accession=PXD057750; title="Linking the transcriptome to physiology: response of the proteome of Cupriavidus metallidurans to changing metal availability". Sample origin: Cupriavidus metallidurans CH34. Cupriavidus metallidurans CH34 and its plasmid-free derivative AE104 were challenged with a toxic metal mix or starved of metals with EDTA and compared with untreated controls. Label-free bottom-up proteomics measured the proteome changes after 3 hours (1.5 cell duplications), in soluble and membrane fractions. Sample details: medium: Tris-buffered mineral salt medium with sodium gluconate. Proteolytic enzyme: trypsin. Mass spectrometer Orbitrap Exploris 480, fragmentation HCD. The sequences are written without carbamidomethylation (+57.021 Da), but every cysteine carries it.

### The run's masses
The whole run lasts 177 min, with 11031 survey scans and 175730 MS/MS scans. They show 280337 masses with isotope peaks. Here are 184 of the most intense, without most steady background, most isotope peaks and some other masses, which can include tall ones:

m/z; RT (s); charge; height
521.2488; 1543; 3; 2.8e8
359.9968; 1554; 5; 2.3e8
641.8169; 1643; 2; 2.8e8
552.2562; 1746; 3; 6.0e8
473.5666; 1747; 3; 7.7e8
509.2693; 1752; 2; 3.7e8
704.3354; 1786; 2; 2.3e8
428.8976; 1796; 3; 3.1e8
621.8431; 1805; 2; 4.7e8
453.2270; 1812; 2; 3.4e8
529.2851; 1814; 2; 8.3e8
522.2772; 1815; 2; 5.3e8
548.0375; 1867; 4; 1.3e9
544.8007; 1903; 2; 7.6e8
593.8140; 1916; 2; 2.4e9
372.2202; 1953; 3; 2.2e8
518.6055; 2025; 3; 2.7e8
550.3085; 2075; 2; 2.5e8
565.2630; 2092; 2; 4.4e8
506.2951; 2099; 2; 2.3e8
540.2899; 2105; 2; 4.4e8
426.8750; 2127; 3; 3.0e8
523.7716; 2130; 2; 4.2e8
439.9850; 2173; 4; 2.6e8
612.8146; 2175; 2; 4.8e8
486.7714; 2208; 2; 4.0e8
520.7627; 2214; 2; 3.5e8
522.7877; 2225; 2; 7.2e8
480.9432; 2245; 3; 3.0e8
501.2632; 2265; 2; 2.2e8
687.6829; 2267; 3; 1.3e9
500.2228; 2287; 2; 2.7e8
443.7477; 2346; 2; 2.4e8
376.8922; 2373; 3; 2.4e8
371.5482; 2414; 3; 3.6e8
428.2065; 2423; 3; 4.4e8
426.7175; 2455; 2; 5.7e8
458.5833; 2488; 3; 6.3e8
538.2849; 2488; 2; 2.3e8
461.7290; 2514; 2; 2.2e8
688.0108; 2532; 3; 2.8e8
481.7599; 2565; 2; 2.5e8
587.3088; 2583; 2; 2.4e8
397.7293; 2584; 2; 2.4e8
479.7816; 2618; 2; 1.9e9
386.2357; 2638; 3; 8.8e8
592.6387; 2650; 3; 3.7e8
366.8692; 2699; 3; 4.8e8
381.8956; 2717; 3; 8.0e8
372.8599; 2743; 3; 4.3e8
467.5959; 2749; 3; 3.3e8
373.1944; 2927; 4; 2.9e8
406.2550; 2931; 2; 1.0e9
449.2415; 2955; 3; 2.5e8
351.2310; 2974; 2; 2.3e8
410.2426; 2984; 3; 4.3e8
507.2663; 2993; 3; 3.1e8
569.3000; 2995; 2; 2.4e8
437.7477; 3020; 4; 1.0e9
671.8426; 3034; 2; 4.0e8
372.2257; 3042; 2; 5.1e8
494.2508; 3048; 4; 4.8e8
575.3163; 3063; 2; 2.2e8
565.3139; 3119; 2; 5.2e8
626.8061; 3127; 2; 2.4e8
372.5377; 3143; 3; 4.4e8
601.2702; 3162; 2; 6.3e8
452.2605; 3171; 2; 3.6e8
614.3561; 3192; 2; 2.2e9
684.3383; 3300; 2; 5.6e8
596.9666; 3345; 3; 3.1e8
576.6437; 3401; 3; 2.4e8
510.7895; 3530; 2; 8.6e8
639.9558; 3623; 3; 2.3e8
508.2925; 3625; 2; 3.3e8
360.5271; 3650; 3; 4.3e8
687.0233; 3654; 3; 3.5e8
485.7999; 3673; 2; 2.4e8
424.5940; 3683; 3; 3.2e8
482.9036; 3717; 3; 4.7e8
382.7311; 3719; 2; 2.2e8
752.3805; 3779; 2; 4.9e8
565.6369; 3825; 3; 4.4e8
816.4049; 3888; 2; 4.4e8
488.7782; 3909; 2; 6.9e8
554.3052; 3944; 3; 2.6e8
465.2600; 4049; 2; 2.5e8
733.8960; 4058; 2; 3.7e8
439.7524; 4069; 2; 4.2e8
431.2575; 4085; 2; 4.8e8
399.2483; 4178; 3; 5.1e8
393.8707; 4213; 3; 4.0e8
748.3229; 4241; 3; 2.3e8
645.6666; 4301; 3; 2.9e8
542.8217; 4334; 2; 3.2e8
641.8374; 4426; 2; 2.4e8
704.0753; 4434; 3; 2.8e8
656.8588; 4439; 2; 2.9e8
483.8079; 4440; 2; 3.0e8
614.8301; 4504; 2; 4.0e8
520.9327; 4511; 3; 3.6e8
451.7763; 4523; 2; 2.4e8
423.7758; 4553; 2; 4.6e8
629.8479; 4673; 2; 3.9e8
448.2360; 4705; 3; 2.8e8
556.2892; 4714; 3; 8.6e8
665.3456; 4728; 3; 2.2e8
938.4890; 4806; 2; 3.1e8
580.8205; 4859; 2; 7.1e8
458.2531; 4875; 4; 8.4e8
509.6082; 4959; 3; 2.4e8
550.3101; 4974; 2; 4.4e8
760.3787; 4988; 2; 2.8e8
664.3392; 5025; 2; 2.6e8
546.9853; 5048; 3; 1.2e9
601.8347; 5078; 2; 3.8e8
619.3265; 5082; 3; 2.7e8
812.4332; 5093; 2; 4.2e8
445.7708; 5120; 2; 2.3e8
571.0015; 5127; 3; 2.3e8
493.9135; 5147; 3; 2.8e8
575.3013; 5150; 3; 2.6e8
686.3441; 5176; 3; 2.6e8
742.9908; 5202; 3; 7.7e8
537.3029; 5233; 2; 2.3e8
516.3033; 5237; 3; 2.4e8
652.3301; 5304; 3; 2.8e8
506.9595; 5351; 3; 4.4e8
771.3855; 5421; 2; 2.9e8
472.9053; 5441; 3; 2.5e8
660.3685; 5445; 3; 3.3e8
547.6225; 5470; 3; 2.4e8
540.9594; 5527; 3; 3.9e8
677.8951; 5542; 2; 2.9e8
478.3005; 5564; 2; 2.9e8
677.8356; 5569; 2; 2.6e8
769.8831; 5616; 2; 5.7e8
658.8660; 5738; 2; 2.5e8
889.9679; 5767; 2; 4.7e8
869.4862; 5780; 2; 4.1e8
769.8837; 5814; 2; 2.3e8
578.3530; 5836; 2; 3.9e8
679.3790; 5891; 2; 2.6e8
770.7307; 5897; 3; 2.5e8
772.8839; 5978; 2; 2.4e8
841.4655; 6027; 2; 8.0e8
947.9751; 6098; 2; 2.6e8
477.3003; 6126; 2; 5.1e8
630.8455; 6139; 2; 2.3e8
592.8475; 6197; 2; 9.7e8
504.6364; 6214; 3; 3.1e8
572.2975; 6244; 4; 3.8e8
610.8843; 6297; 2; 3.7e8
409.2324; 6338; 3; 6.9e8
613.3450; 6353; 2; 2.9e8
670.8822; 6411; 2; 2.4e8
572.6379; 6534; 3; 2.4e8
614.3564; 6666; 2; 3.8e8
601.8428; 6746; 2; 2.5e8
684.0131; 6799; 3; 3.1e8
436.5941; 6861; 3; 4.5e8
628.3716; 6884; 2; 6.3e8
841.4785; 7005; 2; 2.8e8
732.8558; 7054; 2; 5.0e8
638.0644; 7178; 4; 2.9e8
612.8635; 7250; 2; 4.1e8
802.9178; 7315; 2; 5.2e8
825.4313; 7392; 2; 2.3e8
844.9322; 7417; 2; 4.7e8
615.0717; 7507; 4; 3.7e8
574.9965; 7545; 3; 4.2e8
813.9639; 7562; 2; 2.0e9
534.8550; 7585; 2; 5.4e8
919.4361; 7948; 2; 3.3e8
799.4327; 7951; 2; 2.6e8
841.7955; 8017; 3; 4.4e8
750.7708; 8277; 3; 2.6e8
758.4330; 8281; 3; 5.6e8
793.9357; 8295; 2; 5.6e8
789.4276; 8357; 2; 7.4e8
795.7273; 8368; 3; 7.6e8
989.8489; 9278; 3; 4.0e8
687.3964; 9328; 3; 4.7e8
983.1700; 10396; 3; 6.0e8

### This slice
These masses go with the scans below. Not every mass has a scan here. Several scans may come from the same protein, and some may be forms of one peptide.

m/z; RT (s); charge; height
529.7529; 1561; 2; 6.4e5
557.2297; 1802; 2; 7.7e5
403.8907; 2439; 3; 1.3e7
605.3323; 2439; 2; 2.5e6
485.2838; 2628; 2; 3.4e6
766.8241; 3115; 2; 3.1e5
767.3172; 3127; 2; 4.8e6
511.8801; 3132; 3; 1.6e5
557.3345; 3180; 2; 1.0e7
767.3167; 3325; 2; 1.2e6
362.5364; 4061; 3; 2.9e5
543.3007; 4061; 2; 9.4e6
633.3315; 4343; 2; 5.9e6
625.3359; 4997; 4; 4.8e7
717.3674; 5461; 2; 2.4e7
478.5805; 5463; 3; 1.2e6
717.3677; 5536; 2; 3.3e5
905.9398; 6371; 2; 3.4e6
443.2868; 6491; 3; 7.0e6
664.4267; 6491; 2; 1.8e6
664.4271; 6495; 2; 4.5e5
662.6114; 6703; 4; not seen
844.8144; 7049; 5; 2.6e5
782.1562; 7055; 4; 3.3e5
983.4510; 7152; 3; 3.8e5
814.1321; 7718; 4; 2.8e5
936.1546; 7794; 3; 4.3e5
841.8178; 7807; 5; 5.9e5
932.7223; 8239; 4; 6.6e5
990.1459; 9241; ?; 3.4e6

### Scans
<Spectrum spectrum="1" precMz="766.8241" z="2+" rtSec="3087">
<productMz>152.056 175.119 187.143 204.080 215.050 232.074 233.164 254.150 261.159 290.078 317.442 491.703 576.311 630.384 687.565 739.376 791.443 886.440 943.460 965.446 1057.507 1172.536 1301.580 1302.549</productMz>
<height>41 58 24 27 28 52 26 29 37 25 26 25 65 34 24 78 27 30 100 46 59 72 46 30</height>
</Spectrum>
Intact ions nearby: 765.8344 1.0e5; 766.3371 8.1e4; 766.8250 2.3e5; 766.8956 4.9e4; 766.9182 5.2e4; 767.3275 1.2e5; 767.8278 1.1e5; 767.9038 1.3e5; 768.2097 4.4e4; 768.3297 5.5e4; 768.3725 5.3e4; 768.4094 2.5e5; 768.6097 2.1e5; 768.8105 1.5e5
Ion assignments: y8 = 943.460, y6 = 739.376, y10 = 1172.536, y5 = 576.311, y9 = 1057.507, y1 = 175.119, b2 = 232.074, y11 = 1301.580, y7 = 886.440, a2 = 204.080, int. CE = 290.078
Ranked matches: {"ACEDNGFYSSLNR": 0.99}
Source protein: Bifunctional protein FolD (folD, Q1LP48)

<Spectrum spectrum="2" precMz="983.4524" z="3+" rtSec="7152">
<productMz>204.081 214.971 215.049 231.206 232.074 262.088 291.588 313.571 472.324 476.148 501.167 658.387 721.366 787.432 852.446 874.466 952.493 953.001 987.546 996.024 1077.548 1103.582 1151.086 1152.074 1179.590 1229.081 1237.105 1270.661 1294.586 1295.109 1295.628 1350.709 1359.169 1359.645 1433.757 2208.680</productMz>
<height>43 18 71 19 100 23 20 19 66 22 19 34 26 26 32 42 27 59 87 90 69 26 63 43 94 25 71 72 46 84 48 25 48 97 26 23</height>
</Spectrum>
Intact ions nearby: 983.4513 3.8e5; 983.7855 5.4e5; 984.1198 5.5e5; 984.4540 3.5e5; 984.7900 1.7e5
Ion assignments: b2 = 232.074, y21(2+) = 1179.590, y18(2+) = 996.024, y9 = 987.546, y12 = 1270.661, y22(2+) = 1237.105, y19(2+) = 1077.548, y4 = 472.324, y20(2+) = 1151.086, y17(2+) isotope = 953.001, a2 = 204.081, y8 = 874.466, y6 = 658.387, y15(2+) = 852.446, y17(2+) = 952.493, y7 = 787.432, b4 = 476.148
Ranked matches: {"ACEDN[Deamidated]GFYSSLNRYPADLSEADLLAR": 0.90}
Source protein: Bifunctional protein FolD (folD, Q1LP48)

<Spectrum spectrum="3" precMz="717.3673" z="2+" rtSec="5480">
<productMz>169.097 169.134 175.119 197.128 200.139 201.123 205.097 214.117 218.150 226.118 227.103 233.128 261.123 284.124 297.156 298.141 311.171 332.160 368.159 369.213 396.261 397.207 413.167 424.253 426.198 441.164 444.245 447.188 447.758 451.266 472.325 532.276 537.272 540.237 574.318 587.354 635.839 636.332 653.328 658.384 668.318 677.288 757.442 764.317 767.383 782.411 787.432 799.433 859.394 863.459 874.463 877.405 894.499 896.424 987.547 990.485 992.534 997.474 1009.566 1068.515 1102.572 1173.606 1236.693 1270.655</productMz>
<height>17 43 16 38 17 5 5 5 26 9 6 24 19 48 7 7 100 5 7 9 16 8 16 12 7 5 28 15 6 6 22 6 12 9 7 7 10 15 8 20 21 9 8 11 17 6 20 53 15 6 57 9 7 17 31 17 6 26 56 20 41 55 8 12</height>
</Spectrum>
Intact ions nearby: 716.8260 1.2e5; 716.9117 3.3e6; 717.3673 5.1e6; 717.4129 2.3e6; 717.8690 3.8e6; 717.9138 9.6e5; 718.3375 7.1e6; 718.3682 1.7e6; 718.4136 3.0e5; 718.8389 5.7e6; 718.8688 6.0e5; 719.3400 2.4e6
Relative to scan 2, this peptide measures about 1514.62 Da lighter. The peaks in common include scan 2's y4, y6, y7, y8, y9 and y12.
Ion assignments: y8 = 874.463, y11 = 1173.606, int. PAD = 284.124, y10 = 1102.572, y9 = 987.547, a2 = 233.128, y4 = 472.325, y6 = 658.384, y7 = 787.432, b2 = 261.123, y1 = 175.119, b4 = 447.188, y12 = 1270.655, y12(2+) = 635.839, int. PADL = 397.207, y5 = 587.354, b3 = 332.160
Ranked matches: {"YPADLSEADLLAR": 0.99}
Source protein: Bifunctional protein FolD (folD, Q1LP48)
Another precursor seems to contribute: PVNLPLPQAENLK (2+, m/z 716.91): b2 = 197.128, b3 = 311.171, b4 = 424.253, y5 = 574.318, y7 = 799.433, y9 = 1009.566, y11 = 1236.693

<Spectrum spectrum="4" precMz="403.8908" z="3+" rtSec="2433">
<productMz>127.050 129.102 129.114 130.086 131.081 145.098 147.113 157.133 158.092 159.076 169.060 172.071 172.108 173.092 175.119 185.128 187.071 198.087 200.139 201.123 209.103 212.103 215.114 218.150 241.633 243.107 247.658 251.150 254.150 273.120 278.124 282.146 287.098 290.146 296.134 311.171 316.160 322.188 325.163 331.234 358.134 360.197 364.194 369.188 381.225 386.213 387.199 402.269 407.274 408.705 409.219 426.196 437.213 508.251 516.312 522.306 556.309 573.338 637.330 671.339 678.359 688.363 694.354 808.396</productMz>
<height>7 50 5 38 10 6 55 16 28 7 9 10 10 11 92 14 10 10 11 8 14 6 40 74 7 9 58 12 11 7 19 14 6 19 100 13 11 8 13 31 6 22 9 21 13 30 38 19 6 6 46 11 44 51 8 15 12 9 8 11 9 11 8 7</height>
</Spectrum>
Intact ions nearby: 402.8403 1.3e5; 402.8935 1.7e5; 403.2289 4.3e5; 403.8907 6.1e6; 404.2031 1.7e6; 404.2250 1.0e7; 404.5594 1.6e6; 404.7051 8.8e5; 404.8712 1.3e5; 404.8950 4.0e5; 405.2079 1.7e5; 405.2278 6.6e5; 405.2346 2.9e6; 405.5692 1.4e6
Ion assignments: b3 = 296.134, y2 = 218.150, y1 = 147.113, y1-18 = 129.102, b4 = 409.219, y1-17 = 130.086, y3 = 331.234, b3-18 = 278.124, y4 = 402.269, b5 = 522.306, a4 = 381.225, y6-17 = 556.309, y2-18 = 200.139, y7-17 = 671.339, y7 = 688.363, a2 = 131.081, int. GNA = 243.107, y6 = 573.338, b7 = 694.354, int. AHL = 322.188, y2-17 = 201.123, y5 = 516.312, b6 = 637.330, b2 = 159.076, b8 = 808.396, int. DGNA = 358.134, int. DGN = 287.098
Ranked matches: {"SAHLIDGNALAK": 0.99}
Source protein: Bifunctional protein FolD (folD, Q1LP48)

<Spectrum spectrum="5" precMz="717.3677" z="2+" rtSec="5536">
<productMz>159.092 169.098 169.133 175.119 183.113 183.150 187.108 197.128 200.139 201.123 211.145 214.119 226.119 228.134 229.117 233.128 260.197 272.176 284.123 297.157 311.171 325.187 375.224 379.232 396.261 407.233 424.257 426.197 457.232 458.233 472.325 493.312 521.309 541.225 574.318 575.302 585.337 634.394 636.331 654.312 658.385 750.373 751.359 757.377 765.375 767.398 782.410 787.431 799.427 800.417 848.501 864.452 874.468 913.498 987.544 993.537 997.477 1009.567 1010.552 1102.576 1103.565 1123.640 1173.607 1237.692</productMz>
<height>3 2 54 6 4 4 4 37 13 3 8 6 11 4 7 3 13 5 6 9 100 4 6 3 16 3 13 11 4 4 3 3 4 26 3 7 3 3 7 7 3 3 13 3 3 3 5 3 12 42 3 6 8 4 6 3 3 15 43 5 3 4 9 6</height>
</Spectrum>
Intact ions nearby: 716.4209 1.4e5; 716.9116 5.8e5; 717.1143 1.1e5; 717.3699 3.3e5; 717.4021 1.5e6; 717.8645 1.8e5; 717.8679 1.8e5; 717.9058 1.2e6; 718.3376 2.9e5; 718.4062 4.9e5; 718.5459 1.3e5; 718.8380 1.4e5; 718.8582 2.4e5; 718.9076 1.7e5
Same precursor as scan 3. The peaks in common include scan 3's y1, y4, y6, y7, y8, y9, y10 and y11.
Ion assignments: y11 = 1173.607, y8 = 874.468, y1 = 175.119, y9 = 987.544, y10 = 1102.576, a2 = 233.128, y4 = 472.325, y7 = 787.431, y6 = 658.385
Ranked matches: {"YPADLSEADLLAR": 0.90}
Source protein: Bifunctional protein FolD (folD, Q1LP48)
Another precursor seems to contribute: PVNLPLPQAENLK (2+, m/z 716.91): b2 = 197.128, y2 = 260.197, b3 = 311.171, b4 = 424.257, b5 = 521.309, y5 = 574.318, b6 = 634.394, y7 = 799.427, y9 = 1009.567

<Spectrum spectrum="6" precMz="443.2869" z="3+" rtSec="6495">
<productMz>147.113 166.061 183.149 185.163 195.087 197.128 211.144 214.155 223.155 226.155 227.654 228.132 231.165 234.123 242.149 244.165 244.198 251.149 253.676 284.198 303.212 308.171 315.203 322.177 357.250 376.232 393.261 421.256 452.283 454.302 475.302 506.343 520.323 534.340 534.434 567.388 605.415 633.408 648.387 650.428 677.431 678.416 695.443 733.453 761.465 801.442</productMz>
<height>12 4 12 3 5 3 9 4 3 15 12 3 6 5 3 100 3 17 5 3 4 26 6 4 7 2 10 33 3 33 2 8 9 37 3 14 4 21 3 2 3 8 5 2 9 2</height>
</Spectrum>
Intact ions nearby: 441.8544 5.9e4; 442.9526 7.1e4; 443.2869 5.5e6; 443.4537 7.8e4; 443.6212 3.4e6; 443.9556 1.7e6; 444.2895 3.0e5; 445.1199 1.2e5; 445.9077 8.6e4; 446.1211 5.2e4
Ion assignments: y2 = 244.165, b5 = 534.340, b4 = 421.256, y4 = 454.302, b3 = 308.171, b6 = 633.408, b2 = 251.149, y2-18 = 226.155, y5 = 567.388, y1 = 147.113, int. LP-28 = 183.149, y4(2+) = 227.654, a4 = 393.261, b7 = 761.465, int. LP = 211.144, y6-17 = 678.416, a5 = 506.343, y3 = 357.250, y6 = 695.443, int. HG = 195.087, a6 = 605.415, int. QL-28 = 214.155, int. VQ = 228.132, y5(2+) = 284.198, int. QL = 242.149, a2 = 223.155, int. QLPL = 452.283
Ranked matches: {"IHGILVQLPLPK": 0.99}
Source protein: Bifunctional protein FolD (folD, Q1LP48)

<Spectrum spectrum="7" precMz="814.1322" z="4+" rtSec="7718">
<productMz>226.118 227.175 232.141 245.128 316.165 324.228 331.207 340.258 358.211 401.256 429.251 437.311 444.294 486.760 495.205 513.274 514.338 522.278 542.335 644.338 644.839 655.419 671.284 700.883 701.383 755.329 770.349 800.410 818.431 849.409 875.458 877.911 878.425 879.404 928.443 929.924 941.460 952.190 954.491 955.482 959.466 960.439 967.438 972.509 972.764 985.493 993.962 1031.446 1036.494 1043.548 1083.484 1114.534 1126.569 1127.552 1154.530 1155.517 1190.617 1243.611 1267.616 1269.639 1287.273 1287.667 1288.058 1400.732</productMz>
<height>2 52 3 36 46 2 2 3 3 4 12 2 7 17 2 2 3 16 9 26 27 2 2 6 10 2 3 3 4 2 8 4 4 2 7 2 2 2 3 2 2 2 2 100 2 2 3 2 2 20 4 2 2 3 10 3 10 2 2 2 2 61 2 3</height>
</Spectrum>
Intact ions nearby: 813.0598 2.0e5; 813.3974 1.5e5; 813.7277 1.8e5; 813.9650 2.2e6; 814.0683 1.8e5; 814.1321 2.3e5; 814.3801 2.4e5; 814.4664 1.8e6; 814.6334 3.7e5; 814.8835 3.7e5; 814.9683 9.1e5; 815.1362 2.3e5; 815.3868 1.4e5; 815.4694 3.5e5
Ion assignments: b12 = 1154.530, y16(2+) = 928.443, b11 = 1083.484, y15(2+) = 877.911, y17(2+) = 993.962, b7 = 770.349, b6 = 671.284, b13 = 1267.616, b29(3+) = 1036.494, y6 = 755.329, y14(2+) = 849.409, y4 = 495.205, y20(2+) = 1114.534
Ranked matches: {"DVDGFHVANAGALMTGAPLFRPCTPYGCMK": 0.90}
Source protein: Bifunctional protein FolD (folD, Q1LP48)

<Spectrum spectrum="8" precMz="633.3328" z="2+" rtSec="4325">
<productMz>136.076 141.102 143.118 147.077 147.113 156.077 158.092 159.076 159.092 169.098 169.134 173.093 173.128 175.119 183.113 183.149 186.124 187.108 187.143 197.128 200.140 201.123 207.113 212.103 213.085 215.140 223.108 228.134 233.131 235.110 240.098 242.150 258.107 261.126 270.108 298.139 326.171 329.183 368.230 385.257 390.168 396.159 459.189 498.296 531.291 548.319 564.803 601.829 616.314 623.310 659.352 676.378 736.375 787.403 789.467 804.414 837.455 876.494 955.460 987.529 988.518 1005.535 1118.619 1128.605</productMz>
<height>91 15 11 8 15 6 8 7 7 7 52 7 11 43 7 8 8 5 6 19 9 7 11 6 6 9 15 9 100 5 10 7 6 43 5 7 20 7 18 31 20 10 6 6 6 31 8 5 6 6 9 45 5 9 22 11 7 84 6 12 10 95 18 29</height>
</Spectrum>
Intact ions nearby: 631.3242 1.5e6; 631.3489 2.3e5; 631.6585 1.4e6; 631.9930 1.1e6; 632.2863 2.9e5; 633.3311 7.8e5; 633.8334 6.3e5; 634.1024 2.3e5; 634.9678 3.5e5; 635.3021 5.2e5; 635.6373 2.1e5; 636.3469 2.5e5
Ion assignments: a2 = 233.131, y8 = 1005.535, Y immonium = 136.076, y7 = 876.494, y5 = 676.378, y1 = 175.119, b2 = 261.126, y3 = 385.257, y4 = 548.319, y6 = 789.467, b3-64 = 326.171, b3 = 390.168, b2-64 = 197.128, y9 = 1118.619, y3-17 = 368.230, y8-18 = 987.529, int. SI-28 = 173.128, y8-17 = 988.518, y5-17 = 659.352, y1-17 = 158.092, int. IQ = 242.150, int. SI-18 = 183.113, int. SIQ = 329.183, int. SI = 201.123, y4-17 = 531.291, b4-18 = 459.189
Ranked matches: {"M[Oxidation]LESIQYPLR": 0.99}
Source protein: Bifunctional protein FolD (folD, Q1LP48)

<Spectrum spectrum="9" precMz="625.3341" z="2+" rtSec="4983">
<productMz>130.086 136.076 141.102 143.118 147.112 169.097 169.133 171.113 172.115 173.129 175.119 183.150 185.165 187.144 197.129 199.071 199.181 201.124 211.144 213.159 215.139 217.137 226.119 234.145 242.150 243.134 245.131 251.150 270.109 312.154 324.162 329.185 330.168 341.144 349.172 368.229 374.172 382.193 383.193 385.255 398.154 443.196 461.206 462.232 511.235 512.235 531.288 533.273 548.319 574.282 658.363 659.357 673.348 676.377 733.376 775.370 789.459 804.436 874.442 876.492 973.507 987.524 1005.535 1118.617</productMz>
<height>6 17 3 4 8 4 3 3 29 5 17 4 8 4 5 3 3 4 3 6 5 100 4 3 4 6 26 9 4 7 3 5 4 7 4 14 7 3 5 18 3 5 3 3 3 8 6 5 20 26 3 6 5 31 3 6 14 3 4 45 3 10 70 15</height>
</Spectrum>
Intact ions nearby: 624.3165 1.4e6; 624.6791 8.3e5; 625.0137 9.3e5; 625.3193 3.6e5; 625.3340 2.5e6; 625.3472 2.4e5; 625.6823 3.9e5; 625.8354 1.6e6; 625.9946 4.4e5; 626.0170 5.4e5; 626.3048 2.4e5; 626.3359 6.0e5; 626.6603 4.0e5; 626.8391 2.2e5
Against scan 8, this peptide measures about 16.00 Da lighter. Shared peaks include that scan's y1, y3, y4, y5, y6, y7, y8 and y9. Moved by the same mass: scan 8's b2 to 245.131, b3 to 374.172.
Ion assignments: a2 = 217.137, y8 = 1005.535, y7 = 876.492, y5 = 676.377, b2 = 245.131, y4 = 548.319, y3 = 385.255, Y immonium = 136.076, y1 = 175.119, y9 = 1118.617, y3-17 = 368.229, y6 = 789.459, y8-18 = 987.524, b3 = 374.172, int. LES-18 = 312.154, int. LE = 243.134, y4-17 = 531.288, int. LE-28 = 215.139, int. SI-28 = 173.129, b4-18 = 443.196, int. IQ = 242.150, int. SI = 201.124, int. LES = 330.168, int. PL-28 = 183.150, int. PL = 211.144, b4 = 461.206
Ranked matches: {"MLESIQYPLR": 0.99}
Source protein: Bifunctional protein FolD (folD, Q1LP48)
Another precursor seems to contribute: KDFAANQVVLIVPQDSK (3+, m/z 624.68): y1 = 147.112, y2 = 234.145, y3 = 349.172, b4 = 462.232, b5 = 533.273, y5 = 574.282, y6 = 673.348, b7 = 775.370, b8 = 874.442, b9 = 973.507

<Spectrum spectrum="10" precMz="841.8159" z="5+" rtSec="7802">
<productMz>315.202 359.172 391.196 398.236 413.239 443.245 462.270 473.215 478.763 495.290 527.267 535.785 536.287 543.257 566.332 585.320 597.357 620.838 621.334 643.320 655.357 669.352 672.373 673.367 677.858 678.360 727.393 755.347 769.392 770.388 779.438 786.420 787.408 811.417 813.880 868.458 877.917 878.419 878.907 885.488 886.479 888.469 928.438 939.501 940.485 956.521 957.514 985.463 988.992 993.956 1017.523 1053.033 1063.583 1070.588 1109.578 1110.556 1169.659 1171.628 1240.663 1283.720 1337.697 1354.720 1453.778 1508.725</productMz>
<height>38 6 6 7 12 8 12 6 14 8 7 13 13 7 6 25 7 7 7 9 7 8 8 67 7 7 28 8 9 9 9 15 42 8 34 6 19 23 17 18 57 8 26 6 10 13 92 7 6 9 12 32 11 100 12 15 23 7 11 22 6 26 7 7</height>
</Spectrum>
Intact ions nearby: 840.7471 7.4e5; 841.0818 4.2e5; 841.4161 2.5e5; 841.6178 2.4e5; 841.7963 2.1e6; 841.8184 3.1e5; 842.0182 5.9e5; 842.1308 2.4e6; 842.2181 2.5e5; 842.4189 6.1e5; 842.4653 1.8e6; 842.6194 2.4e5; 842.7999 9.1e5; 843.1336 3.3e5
Ion assignments: y13(2+) = 813.880, b21(2+) = 1053.033, y16(2+) = 928.438, y15(2+) isotope = 878.419, y15(2+) = 877.917, b20(2+) = 1017.523, b4 = 413.239, b22(2+) = 1109.578, y17(2+) = 993.956, b15(2+) = 811.417, b13(2+) = 669.352, b6 = 597.357, b19(2+) = 988.992, b13 = 1337.697
Ranked matches: {"VLEAIAPEKDVDGFHVANAGALMTGAPLFRPCTPYGCMK at M+1": 0.90}
Source protein: Bifunctional protein FolD (folD, Q1LP48)

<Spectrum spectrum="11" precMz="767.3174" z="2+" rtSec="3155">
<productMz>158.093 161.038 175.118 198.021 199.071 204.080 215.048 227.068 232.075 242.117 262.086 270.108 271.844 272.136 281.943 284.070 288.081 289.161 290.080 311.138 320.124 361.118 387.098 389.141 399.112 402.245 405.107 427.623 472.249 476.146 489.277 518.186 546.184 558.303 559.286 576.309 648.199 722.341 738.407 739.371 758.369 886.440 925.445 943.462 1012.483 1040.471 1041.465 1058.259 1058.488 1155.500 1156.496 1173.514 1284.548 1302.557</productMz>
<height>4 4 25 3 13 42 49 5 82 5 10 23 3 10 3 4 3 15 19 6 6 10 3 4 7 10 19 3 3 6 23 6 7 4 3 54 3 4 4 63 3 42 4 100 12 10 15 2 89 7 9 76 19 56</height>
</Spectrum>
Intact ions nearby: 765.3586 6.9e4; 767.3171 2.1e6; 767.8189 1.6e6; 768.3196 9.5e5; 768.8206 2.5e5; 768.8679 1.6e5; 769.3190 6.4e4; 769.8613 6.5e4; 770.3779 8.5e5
Compared with scan 1, this peptide measures about 0.99 Da heavier. Recurring here: scan 1's b2, y1, y5, y6, y7 and y8. Shifted by that mass: scan 1's y9 to 1058.488, y10 to 1173.514, y11 to 1302.557.
Ion assignments: y8 = 943.462, y9 = 1058.488, b2 = 232.075, y10 = 1173.514, y6 = 739.371, y11 = 1302.557, y5 = 576.309, a2 = 204.080, y7 = 886.440, y1 = 175.118, y4 = 489.277, y11-18 = 1284.548, int. CE = 290.080, int. CED = 405.107, y9-17 = 1041.465, y2 = 289.161, y2-17 = 272.136, y9-18 = 1040.471, int. CE-28 = 262.086, y3 = 402.245, b3 = 361.118, y10-17 = 1156.496, y10-18 = 1155.500, int. N[Deamidated]GF = 320.124, int. FY = 311.138, b4 = 476.146, y1-17 = 158.093, y5-18 = 558.303, y8-18 = 925.445, y6-17 = 722.341, int. CED-18 = 387.098, int. DN[Deamidated]G = 288.081, y5-17 = 559.286, y4-17 = 472.249
Ranked matches: {"ACEDN[Deamidated]GFYSSLNR": 0.99}
Source protein: Bifunctional protein FolD (folD, Q1LP48)

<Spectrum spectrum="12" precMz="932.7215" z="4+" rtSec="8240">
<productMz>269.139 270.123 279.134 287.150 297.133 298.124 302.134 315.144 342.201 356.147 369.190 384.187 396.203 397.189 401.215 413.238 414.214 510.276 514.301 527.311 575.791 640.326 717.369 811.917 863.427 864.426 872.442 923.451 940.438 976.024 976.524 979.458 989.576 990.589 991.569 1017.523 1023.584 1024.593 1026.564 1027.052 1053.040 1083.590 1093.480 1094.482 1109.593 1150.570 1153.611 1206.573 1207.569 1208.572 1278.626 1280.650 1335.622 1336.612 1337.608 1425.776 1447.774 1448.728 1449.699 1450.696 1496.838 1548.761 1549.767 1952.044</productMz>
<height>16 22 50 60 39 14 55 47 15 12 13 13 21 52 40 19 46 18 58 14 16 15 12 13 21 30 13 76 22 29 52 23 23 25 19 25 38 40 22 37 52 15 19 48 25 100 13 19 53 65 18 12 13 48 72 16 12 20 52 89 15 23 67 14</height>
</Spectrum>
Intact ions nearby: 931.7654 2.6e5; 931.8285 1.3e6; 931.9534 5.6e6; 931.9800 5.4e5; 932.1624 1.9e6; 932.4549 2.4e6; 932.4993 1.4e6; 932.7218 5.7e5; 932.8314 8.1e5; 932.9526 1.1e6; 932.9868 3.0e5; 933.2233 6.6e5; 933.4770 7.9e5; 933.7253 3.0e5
Ion assignments: y9 = 1150.570, b21(2+) = 1053.040, y6(2+) = 397.189, y2 = 279.134, b20(2+) = 1017.523, b22(2+) = 1109.593, y7 = 940.438, b4 = 413.238, y11 = 1278.626, y9(2+) = 575.791, b3 = 342.201, b12 = 1280.650
Ranked matches: {"VLEAIAPEKDVDGFHVANAGALMTGAPLFRPCTPY": 0.90}
Source protein: Bifunctional protein FolD (folD, Q1LP48)

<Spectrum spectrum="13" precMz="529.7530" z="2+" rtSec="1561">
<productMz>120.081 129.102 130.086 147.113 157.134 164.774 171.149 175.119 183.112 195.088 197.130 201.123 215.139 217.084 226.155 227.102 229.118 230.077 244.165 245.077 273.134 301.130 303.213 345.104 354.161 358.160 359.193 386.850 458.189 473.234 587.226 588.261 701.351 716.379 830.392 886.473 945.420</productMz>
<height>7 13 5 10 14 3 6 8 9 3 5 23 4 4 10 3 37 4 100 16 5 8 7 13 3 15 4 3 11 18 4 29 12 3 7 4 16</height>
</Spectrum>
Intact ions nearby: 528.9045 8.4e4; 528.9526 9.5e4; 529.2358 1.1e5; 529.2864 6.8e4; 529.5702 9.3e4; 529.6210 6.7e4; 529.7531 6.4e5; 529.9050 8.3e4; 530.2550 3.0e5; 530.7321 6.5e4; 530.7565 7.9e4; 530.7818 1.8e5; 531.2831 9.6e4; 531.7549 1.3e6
Ion assignments: y2 = 244.165, b2 = 229.118, y5 = 588.261, a2 = 201.123, y4 = 473.234, y8 = 945.420, int. DE = 245.077, b3 = 358.160, y1-18 = 129.102, int. N[Deamidated]ND = 345.104, y6 = 701.351, int. LN[Deamidated]ND = 458.189, y2-18 = 226.155, y1 = 147.113, y7 = 830.392, y1-17 = 130.086, int. N[Deamidated]N = 230.077, int. DE-28 = 217.084, y3 = 359.193
Ranked matches: {"IDELN[Deamidated]NDPK": 0.95}
Source protein: Bifunctional protein FolD (folD, Q1LP48)

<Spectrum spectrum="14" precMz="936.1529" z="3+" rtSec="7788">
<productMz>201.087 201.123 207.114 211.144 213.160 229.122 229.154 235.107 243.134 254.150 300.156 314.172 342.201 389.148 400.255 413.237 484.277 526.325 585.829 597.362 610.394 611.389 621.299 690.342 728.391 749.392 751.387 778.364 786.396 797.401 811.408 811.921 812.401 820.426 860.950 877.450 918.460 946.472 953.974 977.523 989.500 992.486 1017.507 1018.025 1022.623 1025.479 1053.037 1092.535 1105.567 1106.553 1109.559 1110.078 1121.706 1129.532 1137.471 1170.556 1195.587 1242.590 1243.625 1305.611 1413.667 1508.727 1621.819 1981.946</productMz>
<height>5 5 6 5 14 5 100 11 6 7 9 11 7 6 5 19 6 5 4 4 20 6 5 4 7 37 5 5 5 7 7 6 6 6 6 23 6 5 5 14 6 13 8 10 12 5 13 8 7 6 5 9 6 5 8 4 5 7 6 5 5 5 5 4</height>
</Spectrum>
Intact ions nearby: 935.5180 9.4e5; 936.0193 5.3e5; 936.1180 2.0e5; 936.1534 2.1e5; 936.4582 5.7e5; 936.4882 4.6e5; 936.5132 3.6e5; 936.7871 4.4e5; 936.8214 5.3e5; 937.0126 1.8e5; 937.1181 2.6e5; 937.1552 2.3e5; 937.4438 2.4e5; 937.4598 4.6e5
Compared with scan 12, this peptide measures about 921.42 Da lighter. The peaks in common include scan 12's b3, b4, b20(2+) and b21(2+). Moved by the same mass: that scan's y9 to 229.154 (y2 here).
Ion assignments: y2 = 229.154, b4 = 413.237, b2 = 213.160, b21(2+) = 1053.037, y20(2+) = 992.486, int. LEA = 314.172, b20(2+) = 1017.507, y22(2+) = 1105.567, b3 = 342.201, b15(2+) = 811.408, y17-18(2+) = 812.401, b16(2+) = 860.950, y2-18 = 211.144, b22(2+) = 1109.559, b5 = 526.325, b15 = 1621.819, b6 = 597.362
Ranked matches: {"VLEAIAPEKDVDGFHVANAGALMTGAPL": 0.90}
Source protein: Bifunctional protein FolD (folD, Q1LP48)

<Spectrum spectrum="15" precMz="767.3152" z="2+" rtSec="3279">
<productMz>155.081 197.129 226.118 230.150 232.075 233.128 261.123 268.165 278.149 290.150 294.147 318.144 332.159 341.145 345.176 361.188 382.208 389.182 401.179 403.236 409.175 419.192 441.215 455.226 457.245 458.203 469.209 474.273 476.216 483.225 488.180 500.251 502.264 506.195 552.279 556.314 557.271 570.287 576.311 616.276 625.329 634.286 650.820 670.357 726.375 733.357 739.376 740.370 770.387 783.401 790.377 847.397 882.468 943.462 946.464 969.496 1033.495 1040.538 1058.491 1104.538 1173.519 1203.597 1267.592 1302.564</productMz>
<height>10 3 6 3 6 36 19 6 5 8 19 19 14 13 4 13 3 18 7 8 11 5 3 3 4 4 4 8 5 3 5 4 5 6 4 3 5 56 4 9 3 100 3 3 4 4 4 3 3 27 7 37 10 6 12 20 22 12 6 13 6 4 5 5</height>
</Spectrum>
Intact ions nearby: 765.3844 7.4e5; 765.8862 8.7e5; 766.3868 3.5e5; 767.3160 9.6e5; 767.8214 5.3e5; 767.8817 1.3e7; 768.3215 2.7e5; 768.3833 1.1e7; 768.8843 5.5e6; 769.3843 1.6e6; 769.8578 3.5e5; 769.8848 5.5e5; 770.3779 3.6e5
Same precursor as scan 11, but 2 min later. Shared peaks include that scan's b2, y5, y6, y8, y9, y10 and y11.
Ion assignments: y6-18(2+) = 361.188, b2 = 232.075, y9 = 1058.491, y10 = 1173.519, y8 = 943.462, y11 = 1302.564, y5 = 576.311, y6 = 739.376
Ranked matches: {"ACEDN[Deamidated]GFYSSLNR": 0.70}
Source protein: Bifunctional protein FolD (folD, Q1LP48), if the peptide is right

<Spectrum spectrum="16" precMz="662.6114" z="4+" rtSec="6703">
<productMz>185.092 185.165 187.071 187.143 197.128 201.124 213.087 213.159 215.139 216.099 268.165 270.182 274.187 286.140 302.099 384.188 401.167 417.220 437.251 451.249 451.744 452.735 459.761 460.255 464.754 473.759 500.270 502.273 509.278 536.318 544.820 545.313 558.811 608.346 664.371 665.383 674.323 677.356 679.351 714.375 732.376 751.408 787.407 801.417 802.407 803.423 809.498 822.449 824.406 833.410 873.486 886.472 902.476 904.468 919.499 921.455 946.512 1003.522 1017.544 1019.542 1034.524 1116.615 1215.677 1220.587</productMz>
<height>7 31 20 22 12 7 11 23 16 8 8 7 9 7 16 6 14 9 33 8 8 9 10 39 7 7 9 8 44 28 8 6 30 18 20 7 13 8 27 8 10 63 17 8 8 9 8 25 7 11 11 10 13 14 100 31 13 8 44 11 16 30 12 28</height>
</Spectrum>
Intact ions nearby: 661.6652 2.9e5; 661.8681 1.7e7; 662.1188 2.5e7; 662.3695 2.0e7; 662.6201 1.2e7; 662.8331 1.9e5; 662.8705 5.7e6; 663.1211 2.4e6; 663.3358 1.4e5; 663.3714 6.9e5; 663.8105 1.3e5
Ion assignments: y8 = 919.499, y6 = 751.408, b11 = 1017.544, b11(2+) = 509.278, y8(2+) = 460.255, y3 = 437.251, int. VL-28 = 185.165, b12 = 1116.615, b12(2+) = 558.811, y4 = 536.318, y11 = 1220.587, b7 = 679.351, y7 = 822.449, int. VL = 213.159, a2 = 187.143, int. GE = 187.071, y5 = 664.371, b13(2+) = 608.346, y9 = 1034.524, b2 = 215.139, int. GED = 302.099, int. VGED = 401.167, b10 = 946.512, y8-17 = 902.476, b13 = 1215.677, b2-18 = 197.128, int. DP = 213.087, b11-18(2+) = 500.270, b9(2+) = 417.220, y2 = 274.187, y8-17(2+) = 451.744, int. SQ = 216.099, b3-18 = 268.165, y8-18(2+) = 451.249, int. VGE = 286.140, b10(2+) = 473.759, int. DP-28 = 185.092, b10-18(2+) = 464.754, int. AVV = 270.182, int. PASQ = 384.188
Ranked matches: {"LTAAGHQPGLAVVLVGEDPASQVYVR": 0.99}
Source protein: Bifunctional protein FolD (folD, Q1LP48)

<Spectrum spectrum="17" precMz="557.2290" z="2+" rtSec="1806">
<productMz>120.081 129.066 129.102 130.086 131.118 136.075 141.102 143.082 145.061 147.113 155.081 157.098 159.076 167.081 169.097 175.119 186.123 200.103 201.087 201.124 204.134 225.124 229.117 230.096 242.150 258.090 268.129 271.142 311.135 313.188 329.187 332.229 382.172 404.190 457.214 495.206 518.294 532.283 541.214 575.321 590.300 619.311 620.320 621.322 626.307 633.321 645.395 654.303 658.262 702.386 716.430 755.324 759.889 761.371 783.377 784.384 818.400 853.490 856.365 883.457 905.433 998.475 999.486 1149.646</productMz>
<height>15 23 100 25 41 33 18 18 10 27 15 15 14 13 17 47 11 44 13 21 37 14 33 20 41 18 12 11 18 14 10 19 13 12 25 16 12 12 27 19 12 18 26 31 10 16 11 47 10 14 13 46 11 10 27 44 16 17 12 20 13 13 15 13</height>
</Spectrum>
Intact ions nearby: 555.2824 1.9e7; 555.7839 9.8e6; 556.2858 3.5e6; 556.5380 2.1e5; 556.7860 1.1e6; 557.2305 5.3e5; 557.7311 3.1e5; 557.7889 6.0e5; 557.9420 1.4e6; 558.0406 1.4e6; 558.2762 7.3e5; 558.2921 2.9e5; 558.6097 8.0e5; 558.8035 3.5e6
Ion assignments: y1-18 = 129.102, y6 = 755.324, Y immonium = 136.075, y1 = 147.113, y1-17 = 130.086, a2 = 230.096, b2 = 258.090, y4 = 495.206, y7 = 856.365, y5 = 658.262
Ranked matches: {"PCTPYGCMK": 0.90}
Source protein: Bifunctional protein FolD (folD, Q1LP48)

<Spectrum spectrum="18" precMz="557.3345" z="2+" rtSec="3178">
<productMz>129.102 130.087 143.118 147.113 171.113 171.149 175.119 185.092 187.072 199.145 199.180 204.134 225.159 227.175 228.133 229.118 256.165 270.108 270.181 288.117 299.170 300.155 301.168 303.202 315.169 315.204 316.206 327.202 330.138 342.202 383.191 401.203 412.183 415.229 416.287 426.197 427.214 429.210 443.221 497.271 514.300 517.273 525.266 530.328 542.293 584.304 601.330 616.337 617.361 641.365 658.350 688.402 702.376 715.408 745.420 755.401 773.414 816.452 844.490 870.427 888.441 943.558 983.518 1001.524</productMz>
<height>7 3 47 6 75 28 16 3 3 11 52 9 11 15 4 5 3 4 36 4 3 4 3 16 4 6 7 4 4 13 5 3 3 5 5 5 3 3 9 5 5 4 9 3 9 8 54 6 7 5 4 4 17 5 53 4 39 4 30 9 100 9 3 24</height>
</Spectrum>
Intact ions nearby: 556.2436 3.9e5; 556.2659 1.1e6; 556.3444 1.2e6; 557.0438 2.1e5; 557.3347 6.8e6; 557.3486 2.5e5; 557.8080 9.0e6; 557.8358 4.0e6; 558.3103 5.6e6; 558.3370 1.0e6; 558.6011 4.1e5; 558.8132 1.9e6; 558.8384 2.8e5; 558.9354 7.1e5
Ion assignments: b2 = 171.113, y8 = 745.420, a2 = 143.118, b3 = 270.181, y9 = 844.490, y3 = 303.202, y2 = 204.134, y10 = 943.558, y1-18 = 129.102, y6 = 617.361, y1 = 147.113, y4 = 416.287, y7 = 688.402, int. SNI = 315.169, int. VGA = 228.133, int. GASN = 330.138, int. NIV = 327.202, int. VVG = 256.165, y5 = 530.328, y1-17 = 130.087
Ranked matches: {"AVVVGASNIVGK": 0.99}
Source protein: Bifunctional protein FolD (folD, Q1LP48)

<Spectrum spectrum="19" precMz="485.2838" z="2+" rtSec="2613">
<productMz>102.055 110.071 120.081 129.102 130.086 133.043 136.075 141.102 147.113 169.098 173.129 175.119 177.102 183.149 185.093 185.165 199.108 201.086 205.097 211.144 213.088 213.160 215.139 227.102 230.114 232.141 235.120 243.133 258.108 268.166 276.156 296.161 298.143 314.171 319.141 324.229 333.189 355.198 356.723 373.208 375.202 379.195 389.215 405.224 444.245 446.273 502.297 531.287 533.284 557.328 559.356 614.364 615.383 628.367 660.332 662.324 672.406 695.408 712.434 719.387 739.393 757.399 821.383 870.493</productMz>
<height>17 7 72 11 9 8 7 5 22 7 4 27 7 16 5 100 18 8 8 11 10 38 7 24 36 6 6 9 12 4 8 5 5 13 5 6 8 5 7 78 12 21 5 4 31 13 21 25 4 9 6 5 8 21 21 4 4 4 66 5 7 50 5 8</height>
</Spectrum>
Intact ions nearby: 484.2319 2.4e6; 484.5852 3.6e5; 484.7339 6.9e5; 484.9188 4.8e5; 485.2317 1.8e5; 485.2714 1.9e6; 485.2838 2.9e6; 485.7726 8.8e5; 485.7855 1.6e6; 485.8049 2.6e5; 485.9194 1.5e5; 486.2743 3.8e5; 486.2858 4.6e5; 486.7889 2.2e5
Ion assignments: a2 = 185.165, y3 = 373.208, b2 = 213.160, y4 = 444.245, y1 = 147.113, y6 = 628.367, E immonium = 102.055, int. LEA = 314.171, y1-18 = 129.102, y1-17 = 130.086, y5 = 557.328, y2 = 276.156, y8 = 870.493, y7-18 = 739.393, y3-18 = 355.198, int. LEA-18 = 296.161
Ranked matches: {"VLEAIAPEK": 0.99}
Source protein: Bifunctional protein FolD (folD, Q1LP48)
Another precursor seems to contribute: HPAVQEACIIGTR (3+, m/z 484.58): y1 = 175.119, b2 = 235.120, y3 = 333.189, b4 = 405.224, y4 = 446.273, b5 = 533.284, y5 = 559.356, b6 = 662.324, y6 = 719.387

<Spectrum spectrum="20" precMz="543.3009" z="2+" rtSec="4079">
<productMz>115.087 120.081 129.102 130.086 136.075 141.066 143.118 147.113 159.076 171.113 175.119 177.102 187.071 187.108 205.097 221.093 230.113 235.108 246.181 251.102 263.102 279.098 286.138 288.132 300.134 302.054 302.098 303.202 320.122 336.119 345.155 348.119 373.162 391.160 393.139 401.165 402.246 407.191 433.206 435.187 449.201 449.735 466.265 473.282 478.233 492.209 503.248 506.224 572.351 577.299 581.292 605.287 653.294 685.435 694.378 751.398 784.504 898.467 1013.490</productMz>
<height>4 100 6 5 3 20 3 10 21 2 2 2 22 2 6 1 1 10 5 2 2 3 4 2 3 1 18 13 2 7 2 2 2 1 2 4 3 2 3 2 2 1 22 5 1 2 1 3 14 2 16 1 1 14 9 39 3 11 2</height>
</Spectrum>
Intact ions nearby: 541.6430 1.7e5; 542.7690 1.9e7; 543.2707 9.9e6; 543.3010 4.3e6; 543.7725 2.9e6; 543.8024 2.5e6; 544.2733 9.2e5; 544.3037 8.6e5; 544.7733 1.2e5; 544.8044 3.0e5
Ion assignments: b2 = 187.071, a2 = 159.076, b3 = 302.098, y7 = 685.435, y6 = 572.351, y5 = 473.282, b4 = 401.165, int. ADV = 286.138, y8 = 784.504, y4 = 402.246, y1 = 175.119
Ranked matches: {"DADVIVAAVGR": 0.99}
Source protein: Bifunctional protein FolD (folD, Q1LP48)
Another precursor seems to contribute: ADFGIDYGVK (2+, m/z 542.77): y1 = 147.113, y2 = 246.181, y3 = 303.202, b4 = 391.160, y4 = 466.265, y5 = 581.292, y6 = 694.378, y7 = 751.398, y8 = 898.467, y9 = 1013.490

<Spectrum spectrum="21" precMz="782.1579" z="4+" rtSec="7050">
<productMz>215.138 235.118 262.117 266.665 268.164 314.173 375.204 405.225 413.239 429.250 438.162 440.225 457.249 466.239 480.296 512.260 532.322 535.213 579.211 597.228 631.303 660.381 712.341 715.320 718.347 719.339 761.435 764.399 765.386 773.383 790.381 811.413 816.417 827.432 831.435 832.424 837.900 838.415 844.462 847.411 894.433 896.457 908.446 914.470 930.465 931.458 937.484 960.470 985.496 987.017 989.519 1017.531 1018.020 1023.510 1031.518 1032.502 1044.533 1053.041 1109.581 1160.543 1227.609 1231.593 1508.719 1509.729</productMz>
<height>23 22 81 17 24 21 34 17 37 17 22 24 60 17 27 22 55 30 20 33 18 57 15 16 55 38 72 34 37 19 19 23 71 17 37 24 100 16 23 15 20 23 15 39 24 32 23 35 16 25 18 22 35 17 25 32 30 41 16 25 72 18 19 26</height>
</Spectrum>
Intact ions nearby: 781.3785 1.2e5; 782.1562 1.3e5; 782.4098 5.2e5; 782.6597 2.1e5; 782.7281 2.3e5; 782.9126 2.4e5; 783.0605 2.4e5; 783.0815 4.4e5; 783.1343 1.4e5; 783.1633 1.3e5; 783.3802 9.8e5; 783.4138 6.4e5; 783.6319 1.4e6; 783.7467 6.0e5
Relative to scan 14, this peptide measures about 319.17 Da heavier. Recurring here: scan 14's b4, b15(2+), b21(2+) and b22(2+).
Ion assignments: y7 = 761.435, y6 = 660.381, y4 = 532.322, b21(2+) = 1053.041, y18-18(2+) = 914.470, b4 = 413.239, b21-17(2+) = 1044.533, b15(2+) = 811.413, b17(2+) = 896.457, y8-64 = 844.462, b20(2+) = 1017.531, int. LEA = 314.173, int. APLF = 429.250, y4(2+) = 266.665, b22(2+) = 1109.581
Ranked matches: {"VLEAIAPEKDVDGFHVANAGALM[Oxidation]TGAPLFR": 0.90}
Source protein: Bifunctional protein FolD (folD, Q1LP48)

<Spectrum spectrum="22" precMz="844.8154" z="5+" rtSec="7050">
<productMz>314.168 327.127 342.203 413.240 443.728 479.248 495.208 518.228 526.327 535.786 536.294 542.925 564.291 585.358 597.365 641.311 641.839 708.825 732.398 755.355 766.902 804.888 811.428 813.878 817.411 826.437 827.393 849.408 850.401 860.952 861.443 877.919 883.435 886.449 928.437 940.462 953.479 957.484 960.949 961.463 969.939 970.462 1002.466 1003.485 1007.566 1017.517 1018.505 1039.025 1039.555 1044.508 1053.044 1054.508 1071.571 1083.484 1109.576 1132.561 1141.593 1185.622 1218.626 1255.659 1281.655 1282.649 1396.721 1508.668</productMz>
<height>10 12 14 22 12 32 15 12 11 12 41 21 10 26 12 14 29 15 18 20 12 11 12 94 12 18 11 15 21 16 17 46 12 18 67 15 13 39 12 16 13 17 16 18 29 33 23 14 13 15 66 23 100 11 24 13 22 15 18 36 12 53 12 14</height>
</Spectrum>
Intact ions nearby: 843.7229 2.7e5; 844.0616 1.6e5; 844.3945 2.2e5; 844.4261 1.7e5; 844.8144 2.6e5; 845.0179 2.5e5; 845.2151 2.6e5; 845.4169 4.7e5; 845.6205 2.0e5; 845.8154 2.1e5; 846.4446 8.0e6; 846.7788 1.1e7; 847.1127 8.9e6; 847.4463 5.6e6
Relative to scan 21, this peptide measures about 1094.44 Da heavier. The peaks in common include scan 21's b4, b15(2+), b20(2+), b21(2+) and b22(2+). Shifted by that mass, divided by the ion's charge: scan 21's y4(2+) to 813.878 (y13(2+) here).
Ion assignments: y13(2+) = 813.878, y16(2+) = 928.437, b21(2+) = 1053.044, y15(2+) = 877.919, b20(2+) = 1017.517, b22(2+) = 1109.576, b4 = 413.240, y13(3+) = 542.925, b16(2+) = 860.952, y14(2+) = 849.408, y4 = 495.208, b21-17(2+) = 1044.508, y11(2+) = 708.825, b3 = 342.203, b18(2+) = 953.479, b15(2+) = 811.428, b6 = 597.365, b5 = 526.327, y13-18(2+) = 804.888
Ranked matches: {"VLEAIAPEKDVDGFHVANAGALM[Oxidation]TGAPLFRPCTPYGCMK": 0.90}
Source protein: Bifunctional protein FolD (folD, Q1LP48)

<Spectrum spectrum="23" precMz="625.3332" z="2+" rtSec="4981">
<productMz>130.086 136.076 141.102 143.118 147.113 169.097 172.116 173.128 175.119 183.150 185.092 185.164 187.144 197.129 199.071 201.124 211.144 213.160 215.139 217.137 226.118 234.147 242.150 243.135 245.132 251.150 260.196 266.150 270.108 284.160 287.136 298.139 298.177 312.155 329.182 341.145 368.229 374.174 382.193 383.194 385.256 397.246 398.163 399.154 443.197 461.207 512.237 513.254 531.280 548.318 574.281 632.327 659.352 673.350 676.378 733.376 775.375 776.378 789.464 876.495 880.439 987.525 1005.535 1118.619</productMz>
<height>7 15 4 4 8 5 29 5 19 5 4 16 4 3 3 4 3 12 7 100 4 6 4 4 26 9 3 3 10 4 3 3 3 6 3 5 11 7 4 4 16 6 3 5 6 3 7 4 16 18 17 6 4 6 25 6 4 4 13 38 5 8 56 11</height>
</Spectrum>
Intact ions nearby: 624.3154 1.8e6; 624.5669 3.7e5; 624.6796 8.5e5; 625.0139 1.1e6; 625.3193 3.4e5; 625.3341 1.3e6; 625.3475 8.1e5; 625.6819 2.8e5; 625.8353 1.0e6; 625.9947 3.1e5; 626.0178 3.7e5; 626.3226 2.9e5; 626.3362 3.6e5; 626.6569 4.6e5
Same precursor as scan 9 and at about the same time. Recurring here: scan 9's y1, y3, y4, y5, y6, y7, y8 and y9.
Ion assignments: a2 = 217.137, y8 = 1005.535, y7 = 876.495, b2 = 245.132, y5 = 676.378, y1 = 175.119, y4 = 548.318, y3 = 385.256, Y immonium = 136.076, y6 = 789.464, y3-17 = 368.229, y9 = 1118.619, y8-18 = 987.525, int. LE-28 = 215.139, b3 = 374.174, b4-18 = 443.197, int. SI-28 = 173.128, int. PL-28 = 183.150, y5-17 = 659.352, int. LE = 243.135, int. SI = 201.124, int. IQ = 242.150, int. SIQ = 329.182, int. PL = 211.144, b4 = 461.207
Ranked matches: {"MLESIQYPLR": 0.99}
Source protein: Bifunctional protein FolD (folD, Q1LP48)

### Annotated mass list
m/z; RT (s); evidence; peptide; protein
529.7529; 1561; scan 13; IDELN[Deamidated]NDPK; folD
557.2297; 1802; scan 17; PCTPYGCMK; folD
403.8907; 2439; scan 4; SAHLIDGNALAK; folD
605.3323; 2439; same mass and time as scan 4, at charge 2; SAHLIDGNALAK; folD
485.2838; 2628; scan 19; VLEAIAPEK; folD
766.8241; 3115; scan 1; ACEDNGFYSSLNR; folD
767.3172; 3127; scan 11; ACEDN[Deamidated]GFYSSLNR; folD
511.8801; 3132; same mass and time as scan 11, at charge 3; ACEDN[Deamidated]GFYSSLNR; folD
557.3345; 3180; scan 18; AVVVGASNIVGK; folD
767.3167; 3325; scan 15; ACEDN[Deamidated]GFYSSLNR (uncertain); folD, if the peptide is right
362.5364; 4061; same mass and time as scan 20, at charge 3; DADVIVAAVGR; folD
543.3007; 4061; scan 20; DADVIVAAVGR; folD
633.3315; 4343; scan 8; M[Oxidation]LESIQYPLR; folD
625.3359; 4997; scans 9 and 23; MLESIQYPLR; folD
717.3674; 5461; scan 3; YPADLSEADLLAR; folD
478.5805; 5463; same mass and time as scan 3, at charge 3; YPADLSEADLLAR; folD
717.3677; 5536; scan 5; YPADLSEADLLAR; folD
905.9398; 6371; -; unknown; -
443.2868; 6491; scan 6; IHGILVQLPLPK; folD
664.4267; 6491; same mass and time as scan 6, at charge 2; IHGILVQLPLPK; folD
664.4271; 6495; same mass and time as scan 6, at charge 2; IHGILVQLPLPK; folD
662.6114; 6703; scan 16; LTAAGHQPGLAVVLVGEDPASQVYVR; folD
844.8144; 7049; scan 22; VLEAIAPEKDVDGFHVANAGALM[Oxidation]TGAPLFRPCTPYGCMK; folD
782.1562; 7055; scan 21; VLEAIAPEKDVDGFHVANAGALM[Oxidation]TGAPLFR; folD
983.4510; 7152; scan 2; ACEDN[Deamidated]GFYSSLNRYPADLSEADLLAR; folD
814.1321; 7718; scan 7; DVDGFHVANAGALMTGAPLFRPCTPYGCMK; folD
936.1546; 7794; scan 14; VLEAIAPEKDVDGFHVANAGALMTGAPL; folD
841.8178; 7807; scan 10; VLEAIAPEKDVDGFHVANAGALMTGAPLFRPCTPYGCMK at M+1; folD
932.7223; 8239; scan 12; VLEAIAPEKDVDGFHVANAGALMTGAPLFRPCTPY; folD
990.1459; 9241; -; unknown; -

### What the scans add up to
- Scans 1, 2, 3, 4, 5, 6, 7, 8, 9, 10, 11, 12, 13, 14, 16, 17, 18, 19, 20, 21, 22 and 23: 17 peptides of Bifunctional protein FolD (folD, Q1LP48). These scans cover residues 2-13, 26-51, 56-102, 109-157, 161-172 and 201-211 of its 285 residues. Scan 15 may belong here too.